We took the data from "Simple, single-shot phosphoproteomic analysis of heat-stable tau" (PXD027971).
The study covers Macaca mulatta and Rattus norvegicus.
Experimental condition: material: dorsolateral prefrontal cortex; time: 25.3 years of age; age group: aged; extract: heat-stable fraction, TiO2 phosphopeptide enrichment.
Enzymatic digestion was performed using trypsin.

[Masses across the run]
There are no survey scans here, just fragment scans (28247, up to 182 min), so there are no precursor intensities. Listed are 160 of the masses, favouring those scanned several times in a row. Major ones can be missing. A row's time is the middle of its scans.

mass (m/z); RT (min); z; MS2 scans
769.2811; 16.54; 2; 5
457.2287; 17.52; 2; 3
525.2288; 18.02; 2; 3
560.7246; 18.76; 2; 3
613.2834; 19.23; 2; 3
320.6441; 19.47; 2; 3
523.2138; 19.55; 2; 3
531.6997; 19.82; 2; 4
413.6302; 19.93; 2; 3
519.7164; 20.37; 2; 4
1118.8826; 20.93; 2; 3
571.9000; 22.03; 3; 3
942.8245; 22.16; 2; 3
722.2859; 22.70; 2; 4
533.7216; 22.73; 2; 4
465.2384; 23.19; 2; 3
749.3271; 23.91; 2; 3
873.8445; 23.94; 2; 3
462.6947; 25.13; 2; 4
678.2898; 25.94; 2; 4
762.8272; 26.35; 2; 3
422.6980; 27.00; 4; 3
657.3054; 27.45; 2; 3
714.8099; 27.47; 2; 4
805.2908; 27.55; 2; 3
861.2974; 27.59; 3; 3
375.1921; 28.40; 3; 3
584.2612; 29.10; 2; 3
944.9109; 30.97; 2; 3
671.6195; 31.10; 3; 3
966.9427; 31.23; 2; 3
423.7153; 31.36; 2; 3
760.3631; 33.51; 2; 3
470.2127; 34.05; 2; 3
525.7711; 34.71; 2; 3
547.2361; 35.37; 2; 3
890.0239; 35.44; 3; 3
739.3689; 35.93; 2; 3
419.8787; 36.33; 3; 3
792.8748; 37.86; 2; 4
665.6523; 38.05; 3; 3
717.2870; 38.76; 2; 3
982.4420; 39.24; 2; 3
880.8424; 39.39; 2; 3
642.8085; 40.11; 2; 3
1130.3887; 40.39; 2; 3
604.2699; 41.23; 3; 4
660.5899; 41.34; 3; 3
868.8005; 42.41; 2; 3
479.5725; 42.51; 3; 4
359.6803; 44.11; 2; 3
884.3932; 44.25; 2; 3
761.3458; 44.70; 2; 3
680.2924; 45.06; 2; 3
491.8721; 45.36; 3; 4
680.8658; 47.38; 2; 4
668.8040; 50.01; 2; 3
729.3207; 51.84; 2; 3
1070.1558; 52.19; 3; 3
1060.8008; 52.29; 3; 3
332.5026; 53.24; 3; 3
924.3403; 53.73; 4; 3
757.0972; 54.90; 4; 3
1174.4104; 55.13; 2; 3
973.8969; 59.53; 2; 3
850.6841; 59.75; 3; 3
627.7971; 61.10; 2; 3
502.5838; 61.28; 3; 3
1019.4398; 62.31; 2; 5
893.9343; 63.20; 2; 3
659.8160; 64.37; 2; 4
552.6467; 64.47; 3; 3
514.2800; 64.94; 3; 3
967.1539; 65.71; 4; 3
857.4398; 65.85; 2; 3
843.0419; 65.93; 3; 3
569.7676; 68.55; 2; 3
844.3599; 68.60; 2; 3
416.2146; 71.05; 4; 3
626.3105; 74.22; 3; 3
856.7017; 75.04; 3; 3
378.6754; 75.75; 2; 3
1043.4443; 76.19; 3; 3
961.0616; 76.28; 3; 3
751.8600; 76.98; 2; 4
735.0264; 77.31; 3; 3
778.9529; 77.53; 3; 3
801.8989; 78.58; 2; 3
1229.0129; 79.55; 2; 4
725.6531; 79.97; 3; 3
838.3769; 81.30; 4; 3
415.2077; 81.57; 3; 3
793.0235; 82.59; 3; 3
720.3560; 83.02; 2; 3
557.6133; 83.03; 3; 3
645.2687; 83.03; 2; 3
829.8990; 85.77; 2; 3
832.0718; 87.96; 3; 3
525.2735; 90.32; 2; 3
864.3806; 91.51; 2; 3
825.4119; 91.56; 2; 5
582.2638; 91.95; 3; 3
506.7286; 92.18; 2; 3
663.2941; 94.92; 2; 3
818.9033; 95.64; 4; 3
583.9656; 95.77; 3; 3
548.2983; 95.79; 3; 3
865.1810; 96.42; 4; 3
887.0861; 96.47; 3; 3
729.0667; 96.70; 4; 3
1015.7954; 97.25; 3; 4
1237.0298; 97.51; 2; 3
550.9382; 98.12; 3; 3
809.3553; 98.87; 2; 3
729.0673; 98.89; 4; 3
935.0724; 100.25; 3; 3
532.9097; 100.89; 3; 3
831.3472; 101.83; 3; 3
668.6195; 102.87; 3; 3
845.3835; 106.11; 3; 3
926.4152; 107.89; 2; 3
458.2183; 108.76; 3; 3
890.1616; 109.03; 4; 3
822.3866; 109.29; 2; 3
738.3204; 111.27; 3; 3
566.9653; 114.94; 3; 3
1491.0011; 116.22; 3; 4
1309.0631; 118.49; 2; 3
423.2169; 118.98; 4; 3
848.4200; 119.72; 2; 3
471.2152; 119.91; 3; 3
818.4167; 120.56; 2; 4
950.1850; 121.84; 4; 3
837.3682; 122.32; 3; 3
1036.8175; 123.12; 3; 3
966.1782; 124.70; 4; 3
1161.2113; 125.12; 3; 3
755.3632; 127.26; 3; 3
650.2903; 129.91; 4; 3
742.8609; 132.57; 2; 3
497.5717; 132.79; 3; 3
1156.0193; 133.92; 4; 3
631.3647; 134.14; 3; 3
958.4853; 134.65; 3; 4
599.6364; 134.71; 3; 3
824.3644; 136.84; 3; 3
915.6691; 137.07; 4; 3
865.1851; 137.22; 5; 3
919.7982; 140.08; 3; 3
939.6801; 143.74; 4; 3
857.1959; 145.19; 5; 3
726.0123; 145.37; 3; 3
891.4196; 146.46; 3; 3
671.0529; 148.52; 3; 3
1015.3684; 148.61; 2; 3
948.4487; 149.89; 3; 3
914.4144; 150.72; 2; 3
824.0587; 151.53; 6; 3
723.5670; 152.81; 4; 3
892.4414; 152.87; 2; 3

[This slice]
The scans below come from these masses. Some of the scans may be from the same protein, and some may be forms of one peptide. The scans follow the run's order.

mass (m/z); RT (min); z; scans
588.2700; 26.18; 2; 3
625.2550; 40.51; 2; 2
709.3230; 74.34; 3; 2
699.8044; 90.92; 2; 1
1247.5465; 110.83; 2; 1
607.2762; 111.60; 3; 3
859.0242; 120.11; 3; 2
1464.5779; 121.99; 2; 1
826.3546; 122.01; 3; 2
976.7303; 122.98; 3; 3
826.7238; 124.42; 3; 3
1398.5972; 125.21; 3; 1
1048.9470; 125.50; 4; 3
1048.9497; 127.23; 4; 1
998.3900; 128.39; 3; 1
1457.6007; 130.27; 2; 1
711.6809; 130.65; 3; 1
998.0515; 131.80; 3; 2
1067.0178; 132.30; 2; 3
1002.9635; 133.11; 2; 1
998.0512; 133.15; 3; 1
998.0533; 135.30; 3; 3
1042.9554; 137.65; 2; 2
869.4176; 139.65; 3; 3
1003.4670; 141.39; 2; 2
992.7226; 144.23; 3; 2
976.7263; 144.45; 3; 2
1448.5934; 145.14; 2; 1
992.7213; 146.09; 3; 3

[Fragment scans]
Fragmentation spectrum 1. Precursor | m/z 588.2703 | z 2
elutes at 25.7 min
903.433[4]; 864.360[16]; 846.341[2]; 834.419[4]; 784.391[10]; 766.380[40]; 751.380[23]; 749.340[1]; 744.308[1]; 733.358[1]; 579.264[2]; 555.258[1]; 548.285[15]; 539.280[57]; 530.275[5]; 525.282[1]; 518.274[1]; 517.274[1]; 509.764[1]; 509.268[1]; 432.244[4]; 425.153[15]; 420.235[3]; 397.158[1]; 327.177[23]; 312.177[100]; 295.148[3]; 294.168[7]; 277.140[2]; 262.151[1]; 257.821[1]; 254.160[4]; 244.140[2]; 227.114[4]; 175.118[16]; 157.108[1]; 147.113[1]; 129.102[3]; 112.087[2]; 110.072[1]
Peak annotations:
ion	m/z
immonium H	110.072
immonium R-NH3	112.087
y1-H2O	157.108
y1	175.118
b2-NH3	227.114
b2	244.140
b5-H3PO4 2+	262.151
y2-H2O	294.168
y2-NH3	295.148
y2	312.177
b3-H3PO4	327.177
a3	397.158
b3	425.153
precursor-H3PO4 2+	539.280
y4	555.258
precursor-H2O 2+	579.264
y6	751.380
b7-H3PO4	766.380
y7-H3PO4	834.419
b7-H2O	846.341
b7	864.360
b8-H3PO4	903.433
Rank 1: SRT[+79.9663]PVQDHR
How sure: 0.99
Lower-ranked matches: n/a

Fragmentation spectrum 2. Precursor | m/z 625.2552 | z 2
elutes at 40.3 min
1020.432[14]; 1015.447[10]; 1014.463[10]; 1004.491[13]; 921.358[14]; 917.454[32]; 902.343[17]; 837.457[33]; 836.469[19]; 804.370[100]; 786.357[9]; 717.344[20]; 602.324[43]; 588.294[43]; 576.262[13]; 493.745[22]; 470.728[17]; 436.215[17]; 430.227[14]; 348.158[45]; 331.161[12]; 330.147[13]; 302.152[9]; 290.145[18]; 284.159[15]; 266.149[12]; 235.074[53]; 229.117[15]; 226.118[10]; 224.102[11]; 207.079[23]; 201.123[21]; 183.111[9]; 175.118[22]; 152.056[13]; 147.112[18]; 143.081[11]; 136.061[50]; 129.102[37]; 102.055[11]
Peak annotations:
ion	m/z
immonium E	102.055
y1-H2O	129.102
y1	147.112
SI-H2O internal	183.111
SI internal	201.123
a2	207.079
b2	235.074
b3-CH4SO	284.159
b3-H2O	330.147
y3-H3PO4	331.161
b3	348.158
y4-H3PO4	430.227
precursor-H3PO4 2+	576.262
y6-H3PO4	588.294
y7-H3PO4	717.344
y8-H3PO4	804.370
y8	902.343
y9-H3PO4	917.454
y10-H3PO4	1004.491
Rank 1: M[+15.9949]SISEGTVS[+79.9663]DK
How sure: 0.98
Lower-ranked matches: n/a

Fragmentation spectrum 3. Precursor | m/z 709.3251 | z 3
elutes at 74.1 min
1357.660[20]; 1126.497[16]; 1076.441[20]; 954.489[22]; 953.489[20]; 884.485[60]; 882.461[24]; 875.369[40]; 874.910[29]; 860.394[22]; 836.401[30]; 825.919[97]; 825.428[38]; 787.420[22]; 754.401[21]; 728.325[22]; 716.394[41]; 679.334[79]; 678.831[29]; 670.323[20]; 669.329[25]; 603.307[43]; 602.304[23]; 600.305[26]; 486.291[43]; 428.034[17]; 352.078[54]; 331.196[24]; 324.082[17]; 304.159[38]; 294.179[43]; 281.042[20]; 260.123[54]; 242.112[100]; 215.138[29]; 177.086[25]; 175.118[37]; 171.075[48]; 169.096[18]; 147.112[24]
Peak annotations:
ion	m/z
y1	175.118
y2	304.159
y5	603.307
y6	716.394
y7	787.420
b8	860.394
y8	884.485
Rank 1: KTDDVEATS[+79.9663]SQPALALDER
How sure: 0.50
Lower-ranked matches: KTDDVEATSS[+79.9663]QPALALDER [0.35]
The fragments leave the site open.

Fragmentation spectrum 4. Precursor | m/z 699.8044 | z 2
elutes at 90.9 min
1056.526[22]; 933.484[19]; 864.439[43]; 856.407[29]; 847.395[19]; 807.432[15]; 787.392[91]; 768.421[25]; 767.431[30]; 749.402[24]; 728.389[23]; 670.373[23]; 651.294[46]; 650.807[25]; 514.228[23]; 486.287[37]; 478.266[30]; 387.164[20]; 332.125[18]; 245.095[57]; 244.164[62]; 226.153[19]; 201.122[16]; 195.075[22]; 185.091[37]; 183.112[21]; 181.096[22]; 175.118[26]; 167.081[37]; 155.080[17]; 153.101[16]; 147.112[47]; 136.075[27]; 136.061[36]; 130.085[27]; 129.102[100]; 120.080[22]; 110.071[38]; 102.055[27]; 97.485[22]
Peak annotations:
ion	m/z
immonium F	120.080
y1-H2O	129.102
y1-NH3	130.085
y1	147.112
b2-CH4SO	181.096
y2-H2O	226.153
y2	244.164
b2	245.095
b3	332.125
y4	478.266
b5-H3PO4	514.228
precursor-H3PO4 2+	650.807
y7	787.392
y8-H3PO4	856.407
y10-H3PO4	1056.526
Rank 1: PM[+15.9949]SIS[+79.9663]PPDFSPK
How sure: 0.90
Lower-ranked matches: n/a

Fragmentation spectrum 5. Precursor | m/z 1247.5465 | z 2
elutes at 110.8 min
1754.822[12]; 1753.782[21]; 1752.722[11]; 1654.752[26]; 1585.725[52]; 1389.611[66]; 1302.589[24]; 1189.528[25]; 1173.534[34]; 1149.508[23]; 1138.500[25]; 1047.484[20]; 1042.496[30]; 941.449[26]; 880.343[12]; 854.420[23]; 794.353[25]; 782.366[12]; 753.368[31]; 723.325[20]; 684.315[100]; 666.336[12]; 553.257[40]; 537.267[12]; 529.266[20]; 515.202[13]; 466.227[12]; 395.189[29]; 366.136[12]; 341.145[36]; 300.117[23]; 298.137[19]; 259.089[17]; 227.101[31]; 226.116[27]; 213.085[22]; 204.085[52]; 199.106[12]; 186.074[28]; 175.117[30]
Peak annotations:
ion	m/z
SPD internal	300.117
PDQ internal	341.145
b5	515.202
y4	553.257
y5	666.336
y6	753.368
y7	854.420
y8	941.449
y9	1042.496
y19-H3PO4 2+	1047.484
y10	1173.534
y11	1302.589
y12	1389.611
y14	1585.725
y15-H3PO4	1654.752
y15	1752.722
Rank 1: QSSPDQVS[+79.9663]PVSEMTSTSLYQDK
How sure: 0.90
Lower-ranked matches: n/a

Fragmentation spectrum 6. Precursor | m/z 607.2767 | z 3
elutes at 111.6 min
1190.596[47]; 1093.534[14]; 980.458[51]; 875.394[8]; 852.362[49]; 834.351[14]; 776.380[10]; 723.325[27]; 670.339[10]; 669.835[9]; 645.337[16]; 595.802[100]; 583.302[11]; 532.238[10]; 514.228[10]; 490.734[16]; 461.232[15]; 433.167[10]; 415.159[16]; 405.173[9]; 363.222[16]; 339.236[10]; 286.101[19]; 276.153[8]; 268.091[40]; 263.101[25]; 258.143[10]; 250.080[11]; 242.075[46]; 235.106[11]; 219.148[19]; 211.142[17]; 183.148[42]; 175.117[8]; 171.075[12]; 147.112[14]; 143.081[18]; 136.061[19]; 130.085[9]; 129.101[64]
Peak annotations:
ion	m/z
y1-H2O	129.101
y1-NH3	130.085
y1	147.112
b2-H3PO4	171.075
PI-CO internal	183.148
PI internal	211.142
DF-CO internal	235.106
y2-H2O	258.143
DF internal	263.101
y2	276.153
b3-H3PO4	286.101
PIK internal	339.236
b4-H3PO4	433.167
y4	461.232
y8 2+	490.734
b5-H3PO4	532.238
PIKED internal	583.302
y10 2+	595.802
y11 2+	645.337
y6	723.325
y13 2+	776.380
y7-H2O	834.351
y7	852.362
y8	980.458
y9	1093.534
y10	1190.596
Rank 1: S[+79.9663]TDFVPIKEDFGQEK
How sure: 0.50
Lower-ranked matches: ST[+79.9663]DFVPIKEDFGQEK [0.50]
The fragments leave the site open.

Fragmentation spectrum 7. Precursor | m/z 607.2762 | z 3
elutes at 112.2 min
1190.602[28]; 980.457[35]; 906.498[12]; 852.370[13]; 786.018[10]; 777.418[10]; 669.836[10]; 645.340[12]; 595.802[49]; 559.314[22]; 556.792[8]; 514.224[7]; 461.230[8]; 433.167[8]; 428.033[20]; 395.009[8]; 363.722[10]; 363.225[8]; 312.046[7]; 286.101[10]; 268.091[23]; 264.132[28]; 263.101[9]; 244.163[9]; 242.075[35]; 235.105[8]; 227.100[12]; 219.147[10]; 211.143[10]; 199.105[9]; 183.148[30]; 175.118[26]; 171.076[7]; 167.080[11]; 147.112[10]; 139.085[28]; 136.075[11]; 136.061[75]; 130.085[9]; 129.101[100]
Peak annotations:
ion	m/z
y1-H2O	129.101
y1-NH3	130.085
y1	147.112
b2-H3PO4	171.076
b3-H3PO4	286.101
b4-H3PO4	433.167
y4	461.230
y10 2+	595.802
y11 2+	645.340
y7	852.370
y8	980.457
y10	1190.602
Rank 1: S[+79.9663]TDFVPIKEDFGQEK
How sure: 0.65
Lower-ranked matches: ST[+79.9663]DFVPIKEDFGQEK [0.35]
The fragments leave the site open.

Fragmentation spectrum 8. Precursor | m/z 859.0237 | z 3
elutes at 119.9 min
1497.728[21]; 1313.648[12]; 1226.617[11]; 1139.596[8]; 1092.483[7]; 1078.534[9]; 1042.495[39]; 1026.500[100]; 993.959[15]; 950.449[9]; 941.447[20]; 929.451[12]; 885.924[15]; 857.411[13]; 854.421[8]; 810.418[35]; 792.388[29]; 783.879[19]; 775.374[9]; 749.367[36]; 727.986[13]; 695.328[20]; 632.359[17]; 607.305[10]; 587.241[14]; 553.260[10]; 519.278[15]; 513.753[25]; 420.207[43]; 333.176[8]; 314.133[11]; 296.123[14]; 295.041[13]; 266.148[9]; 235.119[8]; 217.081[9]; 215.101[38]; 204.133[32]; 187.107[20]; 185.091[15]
Peak annotations:
ion	m/z
y4	553.260
y7	854.421
y8	941.447
y9	1042.495
Rank 1: QSS[+79.9663]PDQVS[+79.9663]PVSEMTSTSLYQDK picked at isotope +1
How sure: 0.30
Lower-ranked matches: QS[+79.9663]SPDQVS[+79.9663]PVSEMTSTSLYQDK picked at isotope +1 [0.10]; QSSPDQVS[+79.9663]PVS[+79.9663]EMTSTSLYQDK picked at isotope +1 [0.10]; QS[+79.9663]S[+79.9663]PDQVSPVSEMTSTSLYQDK picked at isotope +1 [0.05]
The fragments leave the site open.

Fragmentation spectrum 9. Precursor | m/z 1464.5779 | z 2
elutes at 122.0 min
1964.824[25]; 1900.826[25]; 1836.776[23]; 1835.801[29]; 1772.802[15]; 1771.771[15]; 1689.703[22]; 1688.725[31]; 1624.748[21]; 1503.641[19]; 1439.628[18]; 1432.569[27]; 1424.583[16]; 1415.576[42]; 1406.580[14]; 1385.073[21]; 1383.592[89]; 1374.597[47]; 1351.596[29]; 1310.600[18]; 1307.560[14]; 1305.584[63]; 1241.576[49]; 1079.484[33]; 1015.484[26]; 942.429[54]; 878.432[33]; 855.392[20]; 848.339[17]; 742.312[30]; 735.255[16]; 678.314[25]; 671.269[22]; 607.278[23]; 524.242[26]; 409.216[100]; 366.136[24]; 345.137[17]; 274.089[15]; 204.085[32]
Peak annotations:
ion	m/z
b3	345.137
y3	409.216
y4	524.242
y5-CH4SO	607.278
y5	671.269
y6-CH4SO	678.314
b7-H2O	735.255
y6	742.312
b8-H2O	848.339
y7	855.392
y8-CH4SO	878.432
y8	942.429
y9-CH4SO	1015.484
y9	1079.484
y11-CH4SO	1241.576
y11	1305.584
y23-H3PO4 2+	1307.560
y12-H3PO4	1374.597
precursor-H3PO4 2+	1415.576
precursor-CH4SO 2+	1432.569
y13-H3PO4	1503.641
y15-H3PO4	1688.725
y16-H3PO4	1835.801
y17-H3PO4	1964.824
Rank 1: SEQSSM[+15.9949]SIEFGQES[+79.9663]PEHSLAM[+15.9949]DFSR
How sure: 0.90
Lower-ranked matches: n/a

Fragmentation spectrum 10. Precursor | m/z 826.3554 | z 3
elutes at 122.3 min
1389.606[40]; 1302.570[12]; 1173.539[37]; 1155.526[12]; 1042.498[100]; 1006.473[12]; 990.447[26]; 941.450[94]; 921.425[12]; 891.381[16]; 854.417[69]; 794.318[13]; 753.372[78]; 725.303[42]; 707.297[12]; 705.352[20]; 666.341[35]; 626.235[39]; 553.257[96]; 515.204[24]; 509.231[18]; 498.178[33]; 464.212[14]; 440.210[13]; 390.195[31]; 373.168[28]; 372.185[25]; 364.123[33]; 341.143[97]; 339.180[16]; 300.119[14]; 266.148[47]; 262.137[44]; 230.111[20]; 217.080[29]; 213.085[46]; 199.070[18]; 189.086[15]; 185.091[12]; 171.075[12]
Compared with scan 5, the neutral mass is about 17.03 Da lighter. The peaks in common include scan 5's y5, y6, y7, y8, y9, y10, y11 and y12. Moved by the same mass: that scan's b5 to 498.178.
Peak annotations:
ion	m/z
a2	171.075
SP internal	185.091
TS internal	189.086
b2	199.070
PD internal	213.085
SE internal	217.080
y2	262.137
SPD internal	300.119
PDQ internal	341.143
VS[+79.9663]P internal	364.123
y3-H2O	372.185
y3-NH3	373.168
y3	390.195
PDQV internal	440.210
b5	498.178
y4	553.257
b6	626.235
y5	666.341
b7-H2O	707.297
b7	725.303
y6	753.372
b8-H3PO4	794.318
y7	854.417
b9-H3PO4	891.381
y8	941.450
y9	1042.498
y10-H2O	1155.526
y10	1173.539
y11	1302.570
y12	1389.606
Rank 1: [-17.0265]-QSSPDQVS[+79.9663]PVSEMTSTSLYQDK
How sure: 0.99
Lower-ranked matches: n/a

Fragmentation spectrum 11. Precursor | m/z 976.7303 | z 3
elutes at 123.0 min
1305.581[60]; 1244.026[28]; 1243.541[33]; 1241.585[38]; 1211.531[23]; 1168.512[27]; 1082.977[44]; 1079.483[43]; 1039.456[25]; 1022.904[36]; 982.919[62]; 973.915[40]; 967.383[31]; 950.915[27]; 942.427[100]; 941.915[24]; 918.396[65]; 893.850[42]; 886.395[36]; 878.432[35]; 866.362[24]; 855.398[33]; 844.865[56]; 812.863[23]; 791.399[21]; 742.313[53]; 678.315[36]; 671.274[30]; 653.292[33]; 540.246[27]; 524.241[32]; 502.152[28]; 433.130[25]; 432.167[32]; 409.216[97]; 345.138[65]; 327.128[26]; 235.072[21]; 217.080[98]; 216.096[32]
Same neutral mass as scan 9, at another charge. The peaks in common include scan 9's y3, y4, y5, y6, y7, y8, y9 and y11.
Peak annotations:
ion	m/z
QS internal	216.096
b2	217.080
SM[+15.9949] internal	235.072
b3-H2O	327.128
b3	345.138
y3	409.216
b4	432.167
y4	524.241
y9 2+	540.246
y11 2+	653.292
y5	671.274
y6-CH4SO	678.315
y6	742.313
y7-CH4SO	791.399
y15-H3PO4 2+	844.865
y7	855.398
y8-CH4SO	878.432
y15 2+	893.850
y16-H3PO4 2+	918.396
y8	942.427
y16 2+	967.383
y17-H3PO4 2+	982.919
y17-H2O 2+	1022.904
y18-H3PO4 2+	1039.456
y9	1079.483
y19-H3PO4 2+	1082.977
y11-CH4SO	1241.585
y11	1305.581
Rank 1: SEQSSM[+15.9949]SIEFGQES[+79.9663]PEHSLAM[+15.9949]DFSR
How sure: 0.99
Lower-ranked matches: n/a

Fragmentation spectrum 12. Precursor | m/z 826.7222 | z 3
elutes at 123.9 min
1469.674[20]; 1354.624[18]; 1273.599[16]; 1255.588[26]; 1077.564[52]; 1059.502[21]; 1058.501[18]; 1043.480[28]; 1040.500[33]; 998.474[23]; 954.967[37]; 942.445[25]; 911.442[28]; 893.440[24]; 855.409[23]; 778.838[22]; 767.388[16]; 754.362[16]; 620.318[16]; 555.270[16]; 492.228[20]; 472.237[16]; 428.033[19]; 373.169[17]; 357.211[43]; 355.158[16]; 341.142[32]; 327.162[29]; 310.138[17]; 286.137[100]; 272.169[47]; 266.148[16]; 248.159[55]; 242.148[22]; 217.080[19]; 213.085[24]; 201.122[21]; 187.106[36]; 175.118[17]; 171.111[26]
Peak annotations:
ion	m/z
b2	171.111
VS internal	187.106
DT internal	217.080
QI internal	242.148
y2	248.159
b3	286.137
PTQ internal	327.162
KED-H2O internal	355.158
KED internal	373.169
b5	472.237
y4	492.228
PTQID internal	555.270
y5	620.318
y6	767.388
y8-H2O	893.440
y8	911.442
y17-H3PO4 2+	954.967
y18-H3PO4 2+	998.474
y9-H2O	1040.500
y9	1058.501
y9 iso1	1059.502
y11-H3PO4	1255.588
y13-H3PO4	1469.674
Rank 1: LGDVSPTQIDVS[+79.9663]QFGSFKEDTK
How sure: 0.70
Lower-ranked matches: LGDVSPT[+79.9663]QIDVSQFGSFKEDTK [0.20]; LGDVSPTQIDVSQFGS[+79.9663]FKEDTK [0.10]
The fragments leave the site open.

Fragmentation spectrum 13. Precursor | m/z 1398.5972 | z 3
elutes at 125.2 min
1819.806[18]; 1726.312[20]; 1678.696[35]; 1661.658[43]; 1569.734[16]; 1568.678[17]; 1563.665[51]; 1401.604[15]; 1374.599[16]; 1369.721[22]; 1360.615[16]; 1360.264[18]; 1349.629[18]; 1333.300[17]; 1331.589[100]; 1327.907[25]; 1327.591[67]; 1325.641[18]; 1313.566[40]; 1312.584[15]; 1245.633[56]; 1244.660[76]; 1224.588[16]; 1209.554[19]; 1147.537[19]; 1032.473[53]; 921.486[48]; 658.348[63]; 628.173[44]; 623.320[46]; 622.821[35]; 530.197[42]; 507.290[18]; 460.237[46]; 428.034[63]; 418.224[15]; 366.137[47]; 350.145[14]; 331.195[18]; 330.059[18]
Peak annotations:
ion	m/z
PDH internal	350.145
b5-NH3	628.173
y6	658.348
y9	1032.473
y12-H2O	1313.566
y12	1331.589
y14-H3PO4	1563.665
y14	1661.658
y15-H3PO4	1678.696
b17	1819.806
Rank 1: QS[+79.9663]PDHPTVGAGVLHITENGPTEVDYS[+79.9663]PSDMQDSSLSHK picked at isotope +1
How sure: 0.55
Lower-ranked matches: n/a

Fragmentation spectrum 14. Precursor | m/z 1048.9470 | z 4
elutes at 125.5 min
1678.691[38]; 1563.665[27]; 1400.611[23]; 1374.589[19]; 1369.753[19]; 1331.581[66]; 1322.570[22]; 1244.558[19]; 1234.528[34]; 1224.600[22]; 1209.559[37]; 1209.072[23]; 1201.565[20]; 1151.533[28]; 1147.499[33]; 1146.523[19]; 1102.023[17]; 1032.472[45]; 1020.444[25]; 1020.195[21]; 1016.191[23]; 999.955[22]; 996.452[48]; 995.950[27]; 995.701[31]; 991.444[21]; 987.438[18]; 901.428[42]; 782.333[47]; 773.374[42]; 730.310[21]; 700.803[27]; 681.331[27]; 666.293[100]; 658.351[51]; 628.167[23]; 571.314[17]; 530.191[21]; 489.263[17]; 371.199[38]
Peak annotations:
ion	m/z
y3	371.199
y5	571.314
b5-NH3	628.167
y6	658.351
y12 2+	666.293
y13-H3PO4 2+	700.803
b14-NH3 2+	730.310
y7	773.374
y14-H3PO4 2+	782.333
y8	901.428
b19-NH3 2+	987.438
b19 2+	995.950
b19 2+ iso1	996.452
y9	1032.472
y10	1147.499
y11	1234.528
b13-NH3	1322.570
y12	1331.581
y13-H3PO4	1400.611
y14-H3PO4	1563.665
y15-H3PO4	1678.691
Rank 1: QS[+79.9663]PDHPTVGAGVLHITENGPTEVDYS[+79.9663]PSDMQDSSLSHK
How sure: 0.80
Lower-ranked matches: QSPDHPT[+79.9663]VGAGVLHITENGPTEVDYS[+79.9663]PSDMQDSSLSHK [0.05]
The fragments leave the site open.

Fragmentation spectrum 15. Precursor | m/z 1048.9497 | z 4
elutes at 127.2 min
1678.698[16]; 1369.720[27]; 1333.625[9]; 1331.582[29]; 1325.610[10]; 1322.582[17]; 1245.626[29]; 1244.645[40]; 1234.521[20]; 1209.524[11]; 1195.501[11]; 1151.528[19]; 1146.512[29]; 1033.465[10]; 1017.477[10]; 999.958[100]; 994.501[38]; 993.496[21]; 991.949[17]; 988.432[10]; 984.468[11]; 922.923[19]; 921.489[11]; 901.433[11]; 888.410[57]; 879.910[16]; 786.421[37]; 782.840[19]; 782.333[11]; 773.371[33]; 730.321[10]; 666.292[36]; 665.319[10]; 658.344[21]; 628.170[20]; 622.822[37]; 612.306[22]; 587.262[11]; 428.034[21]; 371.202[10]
Peak annotations:
ion	m/z
y3	371.202
b5-NH3	628.170
y6	658.344
y12 2+	666.292
b14-NH3 2+	730.321
y7	773.371
y14-H3PO4 2+	782.333
y14-H3PO4 2+ iso1	782.840
y8	901.433
y11	1234.521
b13-NH3	1322.582
y12	1331.582
y15-H3PO4	1678.698
Rank 1: QS[+79.9663]PDHPTVGAGVLHITENGPTEVDYS[+79.9663]PSDMQDSSLSHK
How sure: 0.55
Lower-ranked matches: n/a

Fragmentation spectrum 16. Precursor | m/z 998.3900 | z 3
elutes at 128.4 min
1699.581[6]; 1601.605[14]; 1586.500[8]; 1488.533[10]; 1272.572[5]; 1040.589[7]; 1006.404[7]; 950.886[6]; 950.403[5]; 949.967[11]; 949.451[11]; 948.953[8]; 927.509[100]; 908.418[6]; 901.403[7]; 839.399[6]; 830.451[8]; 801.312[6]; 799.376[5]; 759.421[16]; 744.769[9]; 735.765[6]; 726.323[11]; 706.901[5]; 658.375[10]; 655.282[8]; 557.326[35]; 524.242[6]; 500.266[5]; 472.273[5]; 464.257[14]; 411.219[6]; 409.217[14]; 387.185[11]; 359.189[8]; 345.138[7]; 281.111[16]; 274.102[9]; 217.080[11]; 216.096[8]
Peak annotations:
ion	m/z
b2	217.080
b3	345.138
y3	409.217
y4	524.242
y5	655.282
y6	726.323
y7	839.399
y8-H3PO4	908.418
y8	1006.404
Rank 1: SEQSSM[+15.9949]SIEFGQES[+79.9663]PEHS[+79.9663]LAMDFSR picked at isotope +1
How sure: 0.50
Lower-ranked matches: SEQSS[+79.9663]M[+15.9949]SIEFGQESPEHS[+79.9663]LAMDFSR picked at isotope +1 [0.10]; SEQS[+79.9663]SM[+15.9949]SIEFGQESPEHS[+79.9663]LAMDFSR picked at isotope +1 [0.10]; SEQSS[+79.9663]MSIEFGQESP[+15.9949]EHS[+79.9663]LAMDFSR picked at isotope +1 [0.10]
The fragments leave the site open.

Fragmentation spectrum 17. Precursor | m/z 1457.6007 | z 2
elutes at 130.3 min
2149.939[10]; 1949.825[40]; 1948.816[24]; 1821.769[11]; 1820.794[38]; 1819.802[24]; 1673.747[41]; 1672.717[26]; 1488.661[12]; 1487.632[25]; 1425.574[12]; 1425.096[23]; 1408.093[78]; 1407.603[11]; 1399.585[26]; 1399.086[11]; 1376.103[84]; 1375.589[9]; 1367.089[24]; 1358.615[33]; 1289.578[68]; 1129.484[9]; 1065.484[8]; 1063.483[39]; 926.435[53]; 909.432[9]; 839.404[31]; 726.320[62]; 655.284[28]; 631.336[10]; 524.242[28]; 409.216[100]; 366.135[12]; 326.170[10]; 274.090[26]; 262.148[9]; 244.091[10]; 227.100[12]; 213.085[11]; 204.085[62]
Peak annotations:
ion	m/z
PE internal	227.100
y2	262.148
y3	409.216
y4	524.242
y5	655.284
y6	726.320
y7	839.404
y8	926.435
y9	1063.483
y11	1289.578
y12-H3PO4	1358.615
precursor-H3PO4 2+	1407.603
precursor-H3PO4 2+ iso1	1408.093
y13-H3PO4	1487.632
y15-H3PO4	1672.717
y16-H3PO4	1819.802
y16-H3PO4 iso1	1820.794
y17-H3PO4	1948.816
y17-H3PO4 iso1	1949.825
Rank 1: SEQSSM[+15.9949]SIEFGQES[+79.9663]PEHSLAMDFSR picked at isotope +2
How sure: 0.99
Lower-ranked matches: n/a

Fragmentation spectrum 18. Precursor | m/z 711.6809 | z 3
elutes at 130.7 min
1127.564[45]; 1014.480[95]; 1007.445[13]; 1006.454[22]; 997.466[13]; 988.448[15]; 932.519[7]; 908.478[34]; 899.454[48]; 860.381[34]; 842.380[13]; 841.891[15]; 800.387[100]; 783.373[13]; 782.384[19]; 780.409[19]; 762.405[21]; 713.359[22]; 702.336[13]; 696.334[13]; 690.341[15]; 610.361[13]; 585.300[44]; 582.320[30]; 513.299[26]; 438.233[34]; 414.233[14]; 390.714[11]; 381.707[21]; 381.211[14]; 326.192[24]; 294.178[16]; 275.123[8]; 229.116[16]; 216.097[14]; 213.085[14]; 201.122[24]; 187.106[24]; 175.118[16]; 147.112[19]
Peak annotations:
ion	m/z
y1	147.112
VS internal	187.106
ID-CO internal	201.122
SQ internal	216.097
ID internal	229.116
y2	294.178
y3	381.211
b8-H3PO4 2+	390.714
b4	414.233
y4	438.233
b5	513.299
b6-H3PO4	582.320
y5	585.300
y6-NH3	696.334
y6	713.359
y7-H2O	782.384
y7	800.387
b8-H2O	860.381
y8	899.454
b9-H3PO4	908.478
b9-H2O	988.448
y9-NH3	997.466
b9	1006.454
y9	1014.480
y10	1127.564
Rank 1: KLGDVS[+79.9663]PTQIDVSQFGSFK
How sure: 0.99
Lower-ranked matches: n/a

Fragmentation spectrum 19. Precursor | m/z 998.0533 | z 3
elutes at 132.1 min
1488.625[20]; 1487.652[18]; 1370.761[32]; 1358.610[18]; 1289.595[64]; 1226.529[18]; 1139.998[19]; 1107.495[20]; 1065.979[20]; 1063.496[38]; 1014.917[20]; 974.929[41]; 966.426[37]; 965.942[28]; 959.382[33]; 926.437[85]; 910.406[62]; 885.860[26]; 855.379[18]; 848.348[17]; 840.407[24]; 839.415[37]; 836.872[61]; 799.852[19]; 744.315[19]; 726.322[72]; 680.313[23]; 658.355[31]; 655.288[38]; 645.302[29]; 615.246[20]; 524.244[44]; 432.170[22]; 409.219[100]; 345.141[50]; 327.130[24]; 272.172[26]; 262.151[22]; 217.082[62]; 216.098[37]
Relative to scan 11, the neutral mass is about 63.97 Da heavier. Shared peaks include scan 11's b2, b3, b4, y3 and y4.
Peak annotations:
ion	m/z
QS internal	216.098
b2	217.082
y2	262.151
b3-H2O	327.130
b3	345.141
y3	409.219
b4	432.170
y4	524.244
y11 2+	645.302
y5	655.288
y6	726.322
y15-H3PO4 2+	836.872
y7	839.415
b8-H3PO4	848.348
y15 2+	885.860
y16-H3PO4 2+	910.406
y8	926.437
y16 2+	959.382
y17-H3PO4 2+	974.929
y17-H2O 2+	1014.917
y9	1063.496
y11	1289.595
y12-H3PO4	1358.610
y13-H3PO4	1487.652
Rank 1: SEQSSM[+15.9949]S[+79.9663]IEFGQES[+79.9663]PEHSLAMDFSR
How sure: 0.70
Lower-ranked matches: SEQSS[+79.9663]M[+15.9949]SIEFGQES[+79.9663]PEHSLAMDFSR [0.25]
The fragments leave the site open.

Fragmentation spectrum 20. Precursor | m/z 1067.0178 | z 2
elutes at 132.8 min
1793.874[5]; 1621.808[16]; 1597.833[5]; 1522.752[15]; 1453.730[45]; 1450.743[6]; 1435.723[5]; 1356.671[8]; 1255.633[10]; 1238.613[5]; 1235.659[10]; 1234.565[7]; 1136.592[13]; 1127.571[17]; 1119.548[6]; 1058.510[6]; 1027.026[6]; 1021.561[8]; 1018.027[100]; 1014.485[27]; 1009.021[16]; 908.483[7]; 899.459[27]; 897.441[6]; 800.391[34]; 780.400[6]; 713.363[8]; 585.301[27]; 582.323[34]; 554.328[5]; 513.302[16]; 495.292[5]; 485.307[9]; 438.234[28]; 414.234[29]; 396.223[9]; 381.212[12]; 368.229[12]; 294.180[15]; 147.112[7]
The same neutral mass as scan 18, in a different charge state, but 2 min later. Recurring here: that scan's y3, y4, y5, y6, y7, y8, y9 and y10.
Peak annotations:
ion	m/z
y1	147.112
y2	294.180
y3	381.212
b4-H2O	396.223
b4	414.234
y4	438.234
a5	485.307
b5-H2O	495.292
b5	513.302
b6-H3PO4	582.323
y5	585.301
y6	713.363
y7	800.391
y17-H3PO4 2+	897.441
y8	899.459
b9-H3PO4	908.483
y9	1014.485
precursor-H3PO4 2+	1018.027
b10-H3PO4	1021.561
precursor-NH3 2+	1058.510
b10	1119.548
y10	1127.571
b11-H3PO4	1136.592
b11	1234.565
b12-H3PO4	1235.659
y11-NH3	1238.613
y11	1255.633
y12	1356.671
y13-H2O	1435.723
b14-H3PO4	1450.743
y13	1453.730
y14-H3PO4	1522.752
y15-H3PO4	1621.808
y17-H3PO4	1793.874
Rank 1: KLGDVS[+79.9663]PTQIDVSQFGSFK
How sure: 0.99
Lower-ranked matches: n/a

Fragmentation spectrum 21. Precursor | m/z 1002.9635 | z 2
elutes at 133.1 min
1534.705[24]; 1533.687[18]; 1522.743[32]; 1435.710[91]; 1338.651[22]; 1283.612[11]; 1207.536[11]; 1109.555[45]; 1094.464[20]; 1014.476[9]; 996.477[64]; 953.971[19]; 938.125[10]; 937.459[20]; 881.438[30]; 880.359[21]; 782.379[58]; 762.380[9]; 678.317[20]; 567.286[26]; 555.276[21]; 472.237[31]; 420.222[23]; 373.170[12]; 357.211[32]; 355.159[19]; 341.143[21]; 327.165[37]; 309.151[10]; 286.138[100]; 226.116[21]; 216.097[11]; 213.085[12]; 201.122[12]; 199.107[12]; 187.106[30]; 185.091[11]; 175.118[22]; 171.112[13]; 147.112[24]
Peak annotations:
ion	m/z
y1	147.112
b2	171.112
SP internal	185.091
VS internal	187.106
PT internal	199.107
SQ internal	216.097
b3	286.138
PTQ-H2O internal	309.151
PTQ internal	327.165
y4-H3PO4	420.222
b5	472.237
y10-H3PO4 2+	555.276
y5-H3PO4	567.286
y7-H3PO4	782.379
y7	880.359
y8-H3PO4	881.438
precursor-H3PO4 2+	953.971
y9-H3PO4	996.477
y10-H3PO4	1109.555
y10	1207.536
y12-H3PO4	1338.651
y13-H3PO4	1435.710
y14-H3PO4	1522.743
y13	1533.687
Rank 1: LGDVSPTQIDVSQFGS[+79.9663]FK
How sure: 0.90
Lower-ranked matches: n/a

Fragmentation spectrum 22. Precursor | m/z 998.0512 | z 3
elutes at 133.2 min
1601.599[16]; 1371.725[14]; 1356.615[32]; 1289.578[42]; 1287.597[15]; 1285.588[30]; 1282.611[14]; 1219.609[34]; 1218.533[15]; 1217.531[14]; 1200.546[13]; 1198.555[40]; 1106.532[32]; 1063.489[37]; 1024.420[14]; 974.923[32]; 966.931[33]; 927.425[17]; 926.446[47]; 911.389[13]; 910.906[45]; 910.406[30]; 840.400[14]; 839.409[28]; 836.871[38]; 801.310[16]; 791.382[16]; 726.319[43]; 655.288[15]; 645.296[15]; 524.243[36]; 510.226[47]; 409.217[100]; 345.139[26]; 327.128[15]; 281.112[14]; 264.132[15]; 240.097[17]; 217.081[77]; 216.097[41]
Peak annotations:
ion	m/z
QS internal	216.097
b2	217.081
b3-H2O	327.128
b3	345.139
y3	409.217
y4	524.243
y11 2+	645.296
y5	655.288
y6	726.319
y15-H3PO4 2+	836.871
y7	839.409
y16-H3PO4 2+	910.406
y16-H3PO4 2+ iso1	910.906
y17-H3PO4 2+	974.923
y9	1063.489
y11	1289.578
Rank 1: SEQSSM[+15.9949]S[+79.9663]IEFGQES[+79.9663]PEHSLAMDFSR
How sure: 0.40
Lower-ranked matches: SEQSS[+79.9663]M[+15.9949]SIEFGQES[+79.9663]PEHSLAMDFSR [0.35]; SEQS[+79.9663]SM[+15.9949]SIEFGQES[+79.9663]PEHSLAMDFSR [0.20]
The fragments leave the site open.

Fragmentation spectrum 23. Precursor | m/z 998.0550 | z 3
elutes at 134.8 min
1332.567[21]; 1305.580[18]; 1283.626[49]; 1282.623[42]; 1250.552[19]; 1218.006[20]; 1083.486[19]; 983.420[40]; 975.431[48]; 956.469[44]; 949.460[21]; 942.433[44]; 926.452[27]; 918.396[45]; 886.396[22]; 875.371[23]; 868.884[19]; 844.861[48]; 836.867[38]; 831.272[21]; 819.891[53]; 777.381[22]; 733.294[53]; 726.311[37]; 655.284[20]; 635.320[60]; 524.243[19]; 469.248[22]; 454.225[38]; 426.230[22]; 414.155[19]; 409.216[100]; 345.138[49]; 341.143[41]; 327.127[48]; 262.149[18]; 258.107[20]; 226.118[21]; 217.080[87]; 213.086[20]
Compared with scan 11, this peptide measures about 63.97 Da heavier. Shared peaks include that scan's b2, b3, y3, y4, y8 and y11.
Peak annotations:
ion	m/z
b2	217.080
y2	262.149
b3-H2O	327.127
b3	345.138
y3	409.216
b4-H2O	414.155
y4	524.243
y15-H3PO4 2+	844.861
y16-H3PO4 2+	918.396
y8	942.433
y11	1305.580
Rank 1: SEQSS[+79.9663]MSIEFGQES[+79.9663]PEHSLAM[+15.9949]DFSR
How sure: 0.55
Lower-ranked matches: SEQSSM[+15.9949]S[+79.9663]IEFGQES[+79.9663]PEHSLAMDFSR [0.15]
The fragments leave the site open.

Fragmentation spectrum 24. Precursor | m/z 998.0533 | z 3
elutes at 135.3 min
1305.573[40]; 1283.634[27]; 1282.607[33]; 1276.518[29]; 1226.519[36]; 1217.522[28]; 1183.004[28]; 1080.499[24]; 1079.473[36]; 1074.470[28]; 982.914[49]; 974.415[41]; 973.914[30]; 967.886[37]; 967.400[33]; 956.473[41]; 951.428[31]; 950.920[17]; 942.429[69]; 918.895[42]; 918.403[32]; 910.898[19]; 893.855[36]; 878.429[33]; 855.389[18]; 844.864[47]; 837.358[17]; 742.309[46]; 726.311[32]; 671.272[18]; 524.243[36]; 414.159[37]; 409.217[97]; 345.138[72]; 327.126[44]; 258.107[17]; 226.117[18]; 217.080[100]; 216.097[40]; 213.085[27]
Compared with scan 11, this peptide measures about 63.97 Da heavier. Shared peaks include scan 11's y5, y6, y7, y8, y9, y11, y15 2+ and y16 2+.
Peak annotations:
ion	m/z
QS internal	216.097
b2	217.080
EQ internal	258.107
b3-H2O	327.126
b3	345.138
y3	409.217
b4-H2O	414.159
y4	524.243
y5	671.272
y6	742.309
y15-H3PO4 2+	844.864
y7	855.389
y8-CH4SO	878.429
y15 2+	893.855
y16-H3PO4 2+	918.403
y8	942.429
y16 2+	967.400
y17-H3PO4 2+	982.914
y9	1079.473
y11	1305.573
Rank 1: SEQSSMS[+79.9663]IEFGQES[+79.9663]PEHSLAM[+15.9949]DFSR
How sure: 0.65
Lower-ranked matches: SEQSS[+79.9663]MSIEFGQES[+79.9663]PEHSLAM[+15.9949]DFSR [0.20]; SEQS[+79.9663]SMSIEFGQES[+79.9663]PEHSLAM[+15.9949]DFSR [0.15]
The fragments leave the site open.

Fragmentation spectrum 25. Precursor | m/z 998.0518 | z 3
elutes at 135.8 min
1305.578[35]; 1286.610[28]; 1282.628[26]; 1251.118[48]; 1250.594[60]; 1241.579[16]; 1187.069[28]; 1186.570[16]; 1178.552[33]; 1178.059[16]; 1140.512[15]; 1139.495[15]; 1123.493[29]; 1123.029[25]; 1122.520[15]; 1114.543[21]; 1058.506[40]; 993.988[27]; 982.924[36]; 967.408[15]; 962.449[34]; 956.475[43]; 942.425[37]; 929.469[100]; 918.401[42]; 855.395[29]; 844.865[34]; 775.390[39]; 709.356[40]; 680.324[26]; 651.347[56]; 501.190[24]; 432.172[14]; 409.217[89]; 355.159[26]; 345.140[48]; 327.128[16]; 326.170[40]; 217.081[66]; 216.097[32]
Against scan 11, the neutral mass is about 63.96 Da heavier. Shared peaks include that scan's b2, b3, b4, y3, y7, y8 and y11.
Peak annotations:
ion	m/z
b2	217.081
b3-H2O	327.128
b3	345.140
y3	409.217
b4	432.172
b5-H2O	501.190
y15-H3PO4 2+	844.865
y7	855.395
y16-H3PO4 2+	918.401
y8	942.425
y16 2+	967.408
y17-H3PO4 2+	982.924
y11-CH4SO	1241.579
y11	1305.578
Rank 1: SEQSSMS[+79.9663]IEFGQES[+79.9663]PEHSLAM[+15.9949]DFSR
How sure: 0.55
Lower-ranked matches: SEQSS[+79.9663]MSIEFGQES[+79.9663]PEHSLAM[+15.9949]DFSR [0.30]
The fragments leave the site open.

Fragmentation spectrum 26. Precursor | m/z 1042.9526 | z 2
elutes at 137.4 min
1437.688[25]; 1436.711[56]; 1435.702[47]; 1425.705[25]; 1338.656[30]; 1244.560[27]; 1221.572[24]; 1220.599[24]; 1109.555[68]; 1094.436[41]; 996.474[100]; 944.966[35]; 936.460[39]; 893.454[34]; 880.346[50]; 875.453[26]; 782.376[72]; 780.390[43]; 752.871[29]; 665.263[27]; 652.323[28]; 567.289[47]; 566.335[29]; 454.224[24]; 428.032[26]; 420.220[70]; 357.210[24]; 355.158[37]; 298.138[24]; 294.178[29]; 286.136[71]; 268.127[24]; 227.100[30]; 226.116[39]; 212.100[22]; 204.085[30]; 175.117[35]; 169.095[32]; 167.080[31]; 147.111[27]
Against scan 21, the neutral mass is about 79.98 Da heavier. Shared peaks include scan 21's b3, y1 and y7.
Peak annotations:
ion	m/z
y1	147.111
b3-H2O	268.127
b3	286.136
y2	294.178
y4-H3PO4	420.220
b5-H3PO4	454.224
y5-H3PO4	567.289
b7-H3PO4	652.323
y5	665.263
b8-H3PO4	780.390
y7-H3PO4	782.376
y7	880.346
b9-H3PO4	893.454
y9-H3PO4	996.474
y9	1094.436
y10-H3PO4	1109.555
y12-H3PO4	1338.656
y13-H3PO4	1435.702
y13-H3PO4 iso1	1436.711
Rank 1: LGDVS[+79.9663]PTQIDVSQFGS[+79.9663]FK
How sure: 0.99
Lower-ranked matches: n/a

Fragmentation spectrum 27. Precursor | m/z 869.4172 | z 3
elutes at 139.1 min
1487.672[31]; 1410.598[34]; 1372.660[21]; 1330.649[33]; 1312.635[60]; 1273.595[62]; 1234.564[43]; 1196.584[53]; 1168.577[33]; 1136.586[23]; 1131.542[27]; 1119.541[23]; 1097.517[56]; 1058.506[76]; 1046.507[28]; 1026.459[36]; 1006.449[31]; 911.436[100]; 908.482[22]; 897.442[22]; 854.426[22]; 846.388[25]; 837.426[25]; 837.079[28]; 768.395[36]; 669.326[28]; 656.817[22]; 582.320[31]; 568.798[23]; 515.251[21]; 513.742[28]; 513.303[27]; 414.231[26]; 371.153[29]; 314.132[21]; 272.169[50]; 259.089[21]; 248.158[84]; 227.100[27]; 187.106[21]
Against scan 20, the neutral mass is about 473.21 Da heavier. Recurring here: that scan's b4, b5, b10 and b11. Shifted by that mass: that scan's y3 to 854.426 (y7 here), y4 to 911.436 (y8 here), y5 to 1058.506 (y9 here), y7 to 1273.595 (y11 here), y8 to 1372.660 (y12 here).
Peak annotations:
ion	m/z
VS internal	187.106
y2	248.158
b4	414.231
b5	513.303
b11-H3PO4 2+	568.798
b6-H3PO4	582.320
y7	854.426
b9-H3PO4	908.482
y8	911.436
b9	1006.449
y9	1058.506
b10	1119.541
b11-H3PO4	1136.586
b11	1234.564
y11	1273.595
y12	1372.660
y13	1487.672
Rank 1: KLGDVS[+79.9663]PTQIDVSQFGSFKEDTK
How sure: 0.95
Lower-ranked matches: n/a

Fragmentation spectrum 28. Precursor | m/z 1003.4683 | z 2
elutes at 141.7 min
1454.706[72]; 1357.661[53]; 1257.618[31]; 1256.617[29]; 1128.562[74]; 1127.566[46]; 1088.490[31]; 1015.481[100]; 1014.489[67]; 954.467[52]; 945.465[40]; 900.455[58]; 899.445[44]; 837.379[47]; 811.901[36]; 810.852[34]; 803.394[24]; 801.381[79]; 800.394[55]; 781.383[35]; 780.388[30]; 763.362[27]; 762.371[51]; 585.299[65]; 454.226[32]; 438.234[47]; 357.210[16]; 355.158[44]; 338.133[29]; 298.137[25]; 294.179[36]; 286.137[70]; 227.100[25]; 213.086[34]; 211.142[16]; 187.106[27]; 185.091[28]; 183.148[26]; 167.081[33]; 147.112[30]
Peak annotations:
ion	m/z
y1	147.112
b3	286.137
y2	294.179
y4	438.234
b5-H3PO4	454.226
y5	585.299
b8-H3PO4	780.388
y7	800.394
y14 2+	810.852
y8	899.445
y8 iso1	900.455
y9	1014.489
y10	1127.566
y10 iso1	1128.562
Rank 1: LGDVS[+79.9663]PTQIDVSQFGSFK picked at isotope +1
How sure: 0.95
Lower-ranked matches: n/a

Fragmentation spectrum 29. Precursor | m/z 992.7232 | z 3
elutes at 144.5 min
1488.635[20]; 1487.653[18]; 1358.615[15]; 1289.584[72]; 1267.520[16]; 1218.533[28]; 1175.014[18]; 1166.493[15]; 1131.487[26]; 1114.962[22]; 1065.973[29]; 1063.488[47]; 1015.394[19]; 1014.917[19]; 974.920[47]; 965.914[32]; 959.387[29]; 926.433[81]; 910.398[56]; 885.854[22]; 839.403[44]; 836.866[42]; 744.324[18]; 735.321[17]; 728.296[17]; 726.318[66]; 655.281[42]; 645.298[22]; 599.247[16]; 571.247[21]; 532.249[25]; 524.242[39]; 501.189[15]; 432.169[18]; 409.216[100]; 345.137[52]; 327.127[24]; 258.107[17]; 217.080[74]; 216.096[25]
Against scan 11, this peptide measures about 47.98 Da heavier. Shared peaks include scan 11's b2, b3, b4, y3 and y4.
Peak annotations:
ion	m/z
QS internal	216.096
b2	217.080
EQ internal	258.107
b3-H2O	327.127
b3	345.137
y3	409.216
b4	432.169
b5-H2O	501.189
y4	524.242
y9 2+	532.249
y11 2+	645.298
y5	655.281
y6	726.318
y13-H3PO4 2+	744.324
y15-H3PO4 2+	836.866
y7	839.403
y15 2+	885.854
y16-H3PO4 2+	910.398
y8	926.433
y16 2+	959.387
y17-H3PO4 2+	974.920
y17-NH3 2+	1015.394
y9	1063.488
y19-H3PO4 2+	1114.962
y22-H3PO4 2+	1267.520
y11	1289.584
y12-H3PO4	1358.615
y13-H3PO4	1487.653
Rank 1: SEQSSMS[+79.9663]IEFGQES[+79.9663]PEHSLAMDFSR
How sure: 0.95
Lower-ranked matches: n/a

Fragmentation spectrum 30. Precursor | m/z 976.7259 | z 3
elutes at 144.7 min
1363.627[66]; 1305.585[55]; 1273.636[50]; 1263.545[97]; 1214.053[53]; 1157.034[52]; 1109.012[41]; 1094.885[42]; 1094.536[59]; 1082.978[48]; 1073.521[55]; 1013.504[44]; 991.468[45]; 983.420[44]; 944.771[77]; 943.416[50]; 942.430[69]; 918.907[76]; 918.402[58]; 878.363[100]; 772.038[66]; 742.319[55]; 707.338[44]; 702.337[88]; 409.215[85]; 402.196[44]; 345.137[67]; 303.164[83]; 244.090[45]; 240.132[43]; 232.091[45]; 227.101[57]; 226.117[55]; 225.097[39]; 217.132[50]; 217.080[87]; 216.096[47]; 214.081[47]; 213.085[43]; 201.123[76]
Same precursor as scan 11, but 22 min later. The peaks in common include that scan's b2, b3, y3, y6, y8 and y11.
Peak annotations:
ion	m/z
b2	217.080
b3	345.137
y3	409.215
y6	742.319
y16-H3PO4 2+	918.402
y16-H3PO4 2+ iso1	918.907
y8	942.430
y19-H3PO4 2+	1082.978
b12-CH4SO	1263.545
y11	1305.585
Rank 1: SEQSSM[+15.9949]SIEFGQES[+79.9663]PEHSLAM[+15.9949]DFSR
How sure: 0.90
Lower-ranked matches: n/a

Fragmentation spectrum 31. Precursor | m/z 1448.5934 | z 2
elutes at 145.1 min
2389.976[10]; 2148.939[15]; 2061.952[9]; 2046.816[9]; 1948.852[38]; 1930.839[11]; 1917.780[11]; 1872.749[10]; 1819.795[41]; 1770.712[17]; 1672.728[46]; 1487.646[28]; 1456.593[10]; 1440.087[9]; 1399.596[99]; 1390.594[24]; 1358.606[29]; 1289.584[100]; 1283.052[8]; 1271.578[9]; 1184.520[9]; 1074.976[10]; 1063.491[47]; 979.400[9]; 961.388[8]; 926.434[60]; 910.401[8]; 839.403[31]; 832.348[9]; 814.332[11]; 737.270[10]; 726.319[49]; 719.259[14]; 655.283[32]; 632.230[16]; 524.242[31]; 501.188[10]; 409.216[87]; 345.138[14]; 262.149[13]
Compared with scan 29, the neutral mass is about 79.98 Da lighter. Recurring here: that scan's y3, y4, y5, y6, y7, y8, y9 and y11.
Peak annotations:
ion	m/z
y2	262.149
b3	345.138
y3	409.216
b5-H2O	501.188
y4	524.242
b6-H2O	632.230
y5	655.283
b7-H2O	719.259
y6	726.319
b7	737.270
b8-H2O	832.348
y7	839.403
y16-H3PO4 2+	910.401
y8	926.434
b9-H2O	961.388
b9	979.400
y9	1063.491
y19-H3PO4 2+	1074.976
y11-H2O	1271.578
y11	1289.584
y12-H3PO4	1358.606
precursor-H3PO4 2+	1399.596
y12	1456.593
y13-H3PO4	1487.646
y15-H3PO4	1672.728
y15	1770.712
y16-H3PO4	1819.795
b17-H3PO4	1872.749
y16	1917.780
y17-H3PO4	1948.852
y17	2046.816
y19-H3PO4	2148.939
b22-H3PO4	2389.976
Rank 1: SEQSSMSIEFGQES[+79.9663]PEHSLAMDFSR
How sure: 0.99
Lower-ranked matches: n/a

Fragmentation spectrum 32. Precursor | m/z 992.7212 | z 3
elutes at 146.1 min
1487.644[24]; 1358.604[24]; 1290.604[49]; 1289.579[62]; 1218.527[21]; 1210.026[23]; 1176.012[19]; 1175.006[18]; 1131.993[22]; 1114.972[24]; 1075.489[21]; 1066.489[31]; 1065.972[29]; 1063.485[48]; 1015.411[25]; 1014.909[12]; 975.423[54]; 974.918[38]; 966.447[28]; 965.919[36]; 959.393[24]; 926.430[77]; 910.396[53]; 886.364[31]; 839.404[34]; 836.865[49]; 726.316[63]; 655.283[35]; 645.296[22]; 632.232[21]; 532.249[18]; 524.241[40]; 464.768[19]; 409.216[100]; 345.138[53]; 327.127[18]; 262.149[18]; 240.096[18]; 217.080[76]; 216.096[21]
The same precursor as scan 29, but 2 min later. Recurring here: that scan's y6, y7, y8, y9, y9 2+, y11, y11 2+ and y16 2+.
Peak annotations:
ion	m/z
QS internal	216.096
b2	217.080
y2	262.149
b3-H2O	327.127
b3	345.138
y3	409.216
y4	524.241
y9 2+	532.249
b6-H2O	632.232
y11 2+	645.296
y5	655.283
y6	726.316
y15-H3PO4 2+	836.865
y7	839.404
y16-H3PO4 2+	910.396
y8	926.430
y16 2+	959.393
y17-H3PO4 2+	974.918
y17-H3PO4 2+ iso1	975.423
y17-H2O 2+	1014.909
y17-H2O 2+ iso1	1015.411
y9	1063.485
y19-H3PO4 2+	1114.972
y11	1289.579
y12-H3PO4	1358.604
y13-H3PO4	1487.644
Rank 1: SEQSSMS[+79.9663]IEFGQES[+79.9663]PEHSLAMDFSR
How sure: 0.70
Lower-ranked matches: SEQSS[+79.9663]MSIEFGQES[+79.9663]PEHSLAMDFSR [0.20]; SEQS[+79.9663]SMSIEFGQES[+79.9663]PEHSLAMDFSR [0.10]
The fragments leave the site open.

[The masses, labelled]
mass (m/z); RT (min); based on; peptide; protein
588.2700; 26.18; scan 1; SRT[+79.9663]PVQDHR; Microtubule-associated protein 1B (G7MU92)
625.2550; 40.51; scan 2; M[+15.9949]SISEGTVS[+79.9663]DK; Microtubule-associated protein 1B (G7MU92)
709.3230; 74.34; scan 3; KTDDVEATS[+79.9663]SQPALALDER (site uncertain); Microtubule-associated protein 1B (G7MU92)
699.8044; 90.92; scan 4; PM[+15.9949]SIS[+79.9663]PPDFSPK; Microtubule-associated protein 1B (G7MU92)
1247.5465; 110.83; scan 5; QSSPDQVS[+79.9663]PVSEMTSTSLYQDK; Microtubule-associated protein 1B (G7MU92)
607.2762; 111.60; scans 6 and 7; S[+79.9663]TDFVPIKEDFGQEK (site uncertain); Microtubule-associated protein 1B (G7MU92)
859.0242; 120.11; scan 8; QSS[+79.9663]PDQVS[+79.9663]PVSEMTSTSLYQDK picked at isotope +1 (only a guess); Microtubule-associated protein 1B (G7MU92), if the peptide is right
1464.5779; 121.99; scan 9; SEQSSM[+15.9949]SIEFGQES[+79.9663]PEHSLAM[+15.9949]DFSR; Microtubule-associated protein 1B (G7MU92)
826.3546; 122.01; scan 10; [-17.0265]-QSSPDQVS[+79.9663]PVSEMTSTSLYQDK; Microtubule-associated protein 1B (G7MU92)
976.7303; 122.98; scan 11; SEQSSM[+15.9949]SIEFGQES[+79.9663]PEHSLAM[+15.9949]DFSR; Microtubule-associated protein 1B (G7MU92)
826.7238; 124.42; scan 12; LGDVSPTQIDVS[+79.9663]QFGSFKEDTK (site uncertain); Microtubule-associated protein 1B (G7MU92)
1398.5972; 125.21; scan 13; QS[+79.9663]PDHPTVGAGVLHITENGPTEVDYS[+79.9663]PSDMQDSSLSHK picked at isotope +1 (uncertain); Microtubule-associated protein 1B (G7MU92), if the peptide is right
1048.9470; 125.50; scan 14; QS[+79.9663]PDHPTVGAGVLHITENGPTEVDYS[+79.9663]PSDMQDSSLSHK (site uncertain); Microtubule-associated protein 1B (G7MU92)
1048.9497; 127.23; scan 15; QS[+79.9663]PDHPTVGAGVLHITENGPTEVDYS[+79.9663]PSDMQDSSLSHK (uncertain); Microtubule-associated protein 1B (G7MU92), if the peptide is right
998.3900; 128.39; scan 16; SEQSSM[+15.9949]SIEFGQES[+79.9663]PEHS[+79.9663]LAMDFSR picked at isotope +1 (only a guess); Microtubule-associated protein 1B (G7MU92), if the peptide is right
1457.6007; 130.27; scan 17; SEQSSM[+15.9949]SIEFGQES[+79.9663]PEHSLAMDFSR picked at isotope +2; Microtubule-associated protein 1B (G7MU92)
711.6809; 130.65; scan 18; KLGDVS[+79.9663]PTQIDVSQFGSFK; Microtubule-associated protein 1B (G7MU92)
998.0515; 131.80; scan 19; SEQSSM[+15.9949]S[+79.9663]IEFGQES[+79.9663]PEHSLAMDFSR (site uncertain); Microtubule-associated protein 1B (G7MU92)
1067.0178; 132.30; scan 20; KLGDVS[+79.9663]PTQIDVSQFGSFK; Microtubule-associated protein 1B (G7MU92)
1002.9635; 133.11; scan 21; LGDVSPTQIDVSQFGS[+79.9663]FK; Microtubule-associated protein 1B (G7MU92)
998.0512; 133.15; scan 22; SEQSSM[+15.9949]S[+79.9663]IEFGQES[+79.9663]PEHSLAMDFSR (site uncertain); Microtubule-associated protein 1B (G7MU92)
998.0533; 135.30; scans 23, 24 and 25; SEQSSMS[+79.9663]IEFGQES[+79.9663]PEHSLAM[+15.9949]DFSR (site uncertain); Microtubule-associated protein 1B (G7MU92)
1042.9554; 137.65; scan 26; LGDVS[+79.9663]PTQIDVSQFGS[+79.9663]FK; Microtubule-associated protein 1B (G7MU92)
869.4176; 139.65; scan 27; KLGDVS[+79.9663]PTQIDVSQFGSFKEDTK; Microtubule-associated protein 1B (G7MU92)
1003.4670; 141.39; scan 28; LGDVS[+79.9663]PTQIDVSQFGSFK picked at isotope +1; Microtubule-associated protein 1B (G7MU92)
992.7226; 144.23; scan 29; SEQSSMS[+79.9663]IEFGQES[+79.9663]PEHSLAMDFSR; Microtubule-associated protein 1B (G7MU92)
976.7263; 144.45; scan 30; SEQSSM[+15.9949]SIEFGQES[+79.9663]PEHSLAM[+15.9949]DFSR; Microtubule-associated protein 1B (G7MU92)
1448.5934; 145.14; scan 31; SEQSSMSIEFGQES[+79.9663]PEHSLAMDFSR; Microtubule-associated protein 1B (G7MU92)
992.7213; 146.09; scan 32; SEQSSMS[+79.9663]IEFGQES[+79.9663]PEHSLAMDFSR (site uncertain); Microtubule-associated protein 1B (G7MU92)

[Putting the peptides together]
- Scans 1, 2, 3, 4, 5, 6, 7, 9, 10, 11, 12, 14, 17, 18, 19, 20, 21, 22, 24, 25, 26, 27, 28, 29, 30, 31 and 32: 12 peptides of Microtubule-associated protein 1B (EGK_16567, G7MU92). These scans cover residues 1436-1457, 1462-1529, 1616-1627 and 1631-1702 of its 2468 residues. Scans 8, 13, 15, 16 and 23 may belong here too.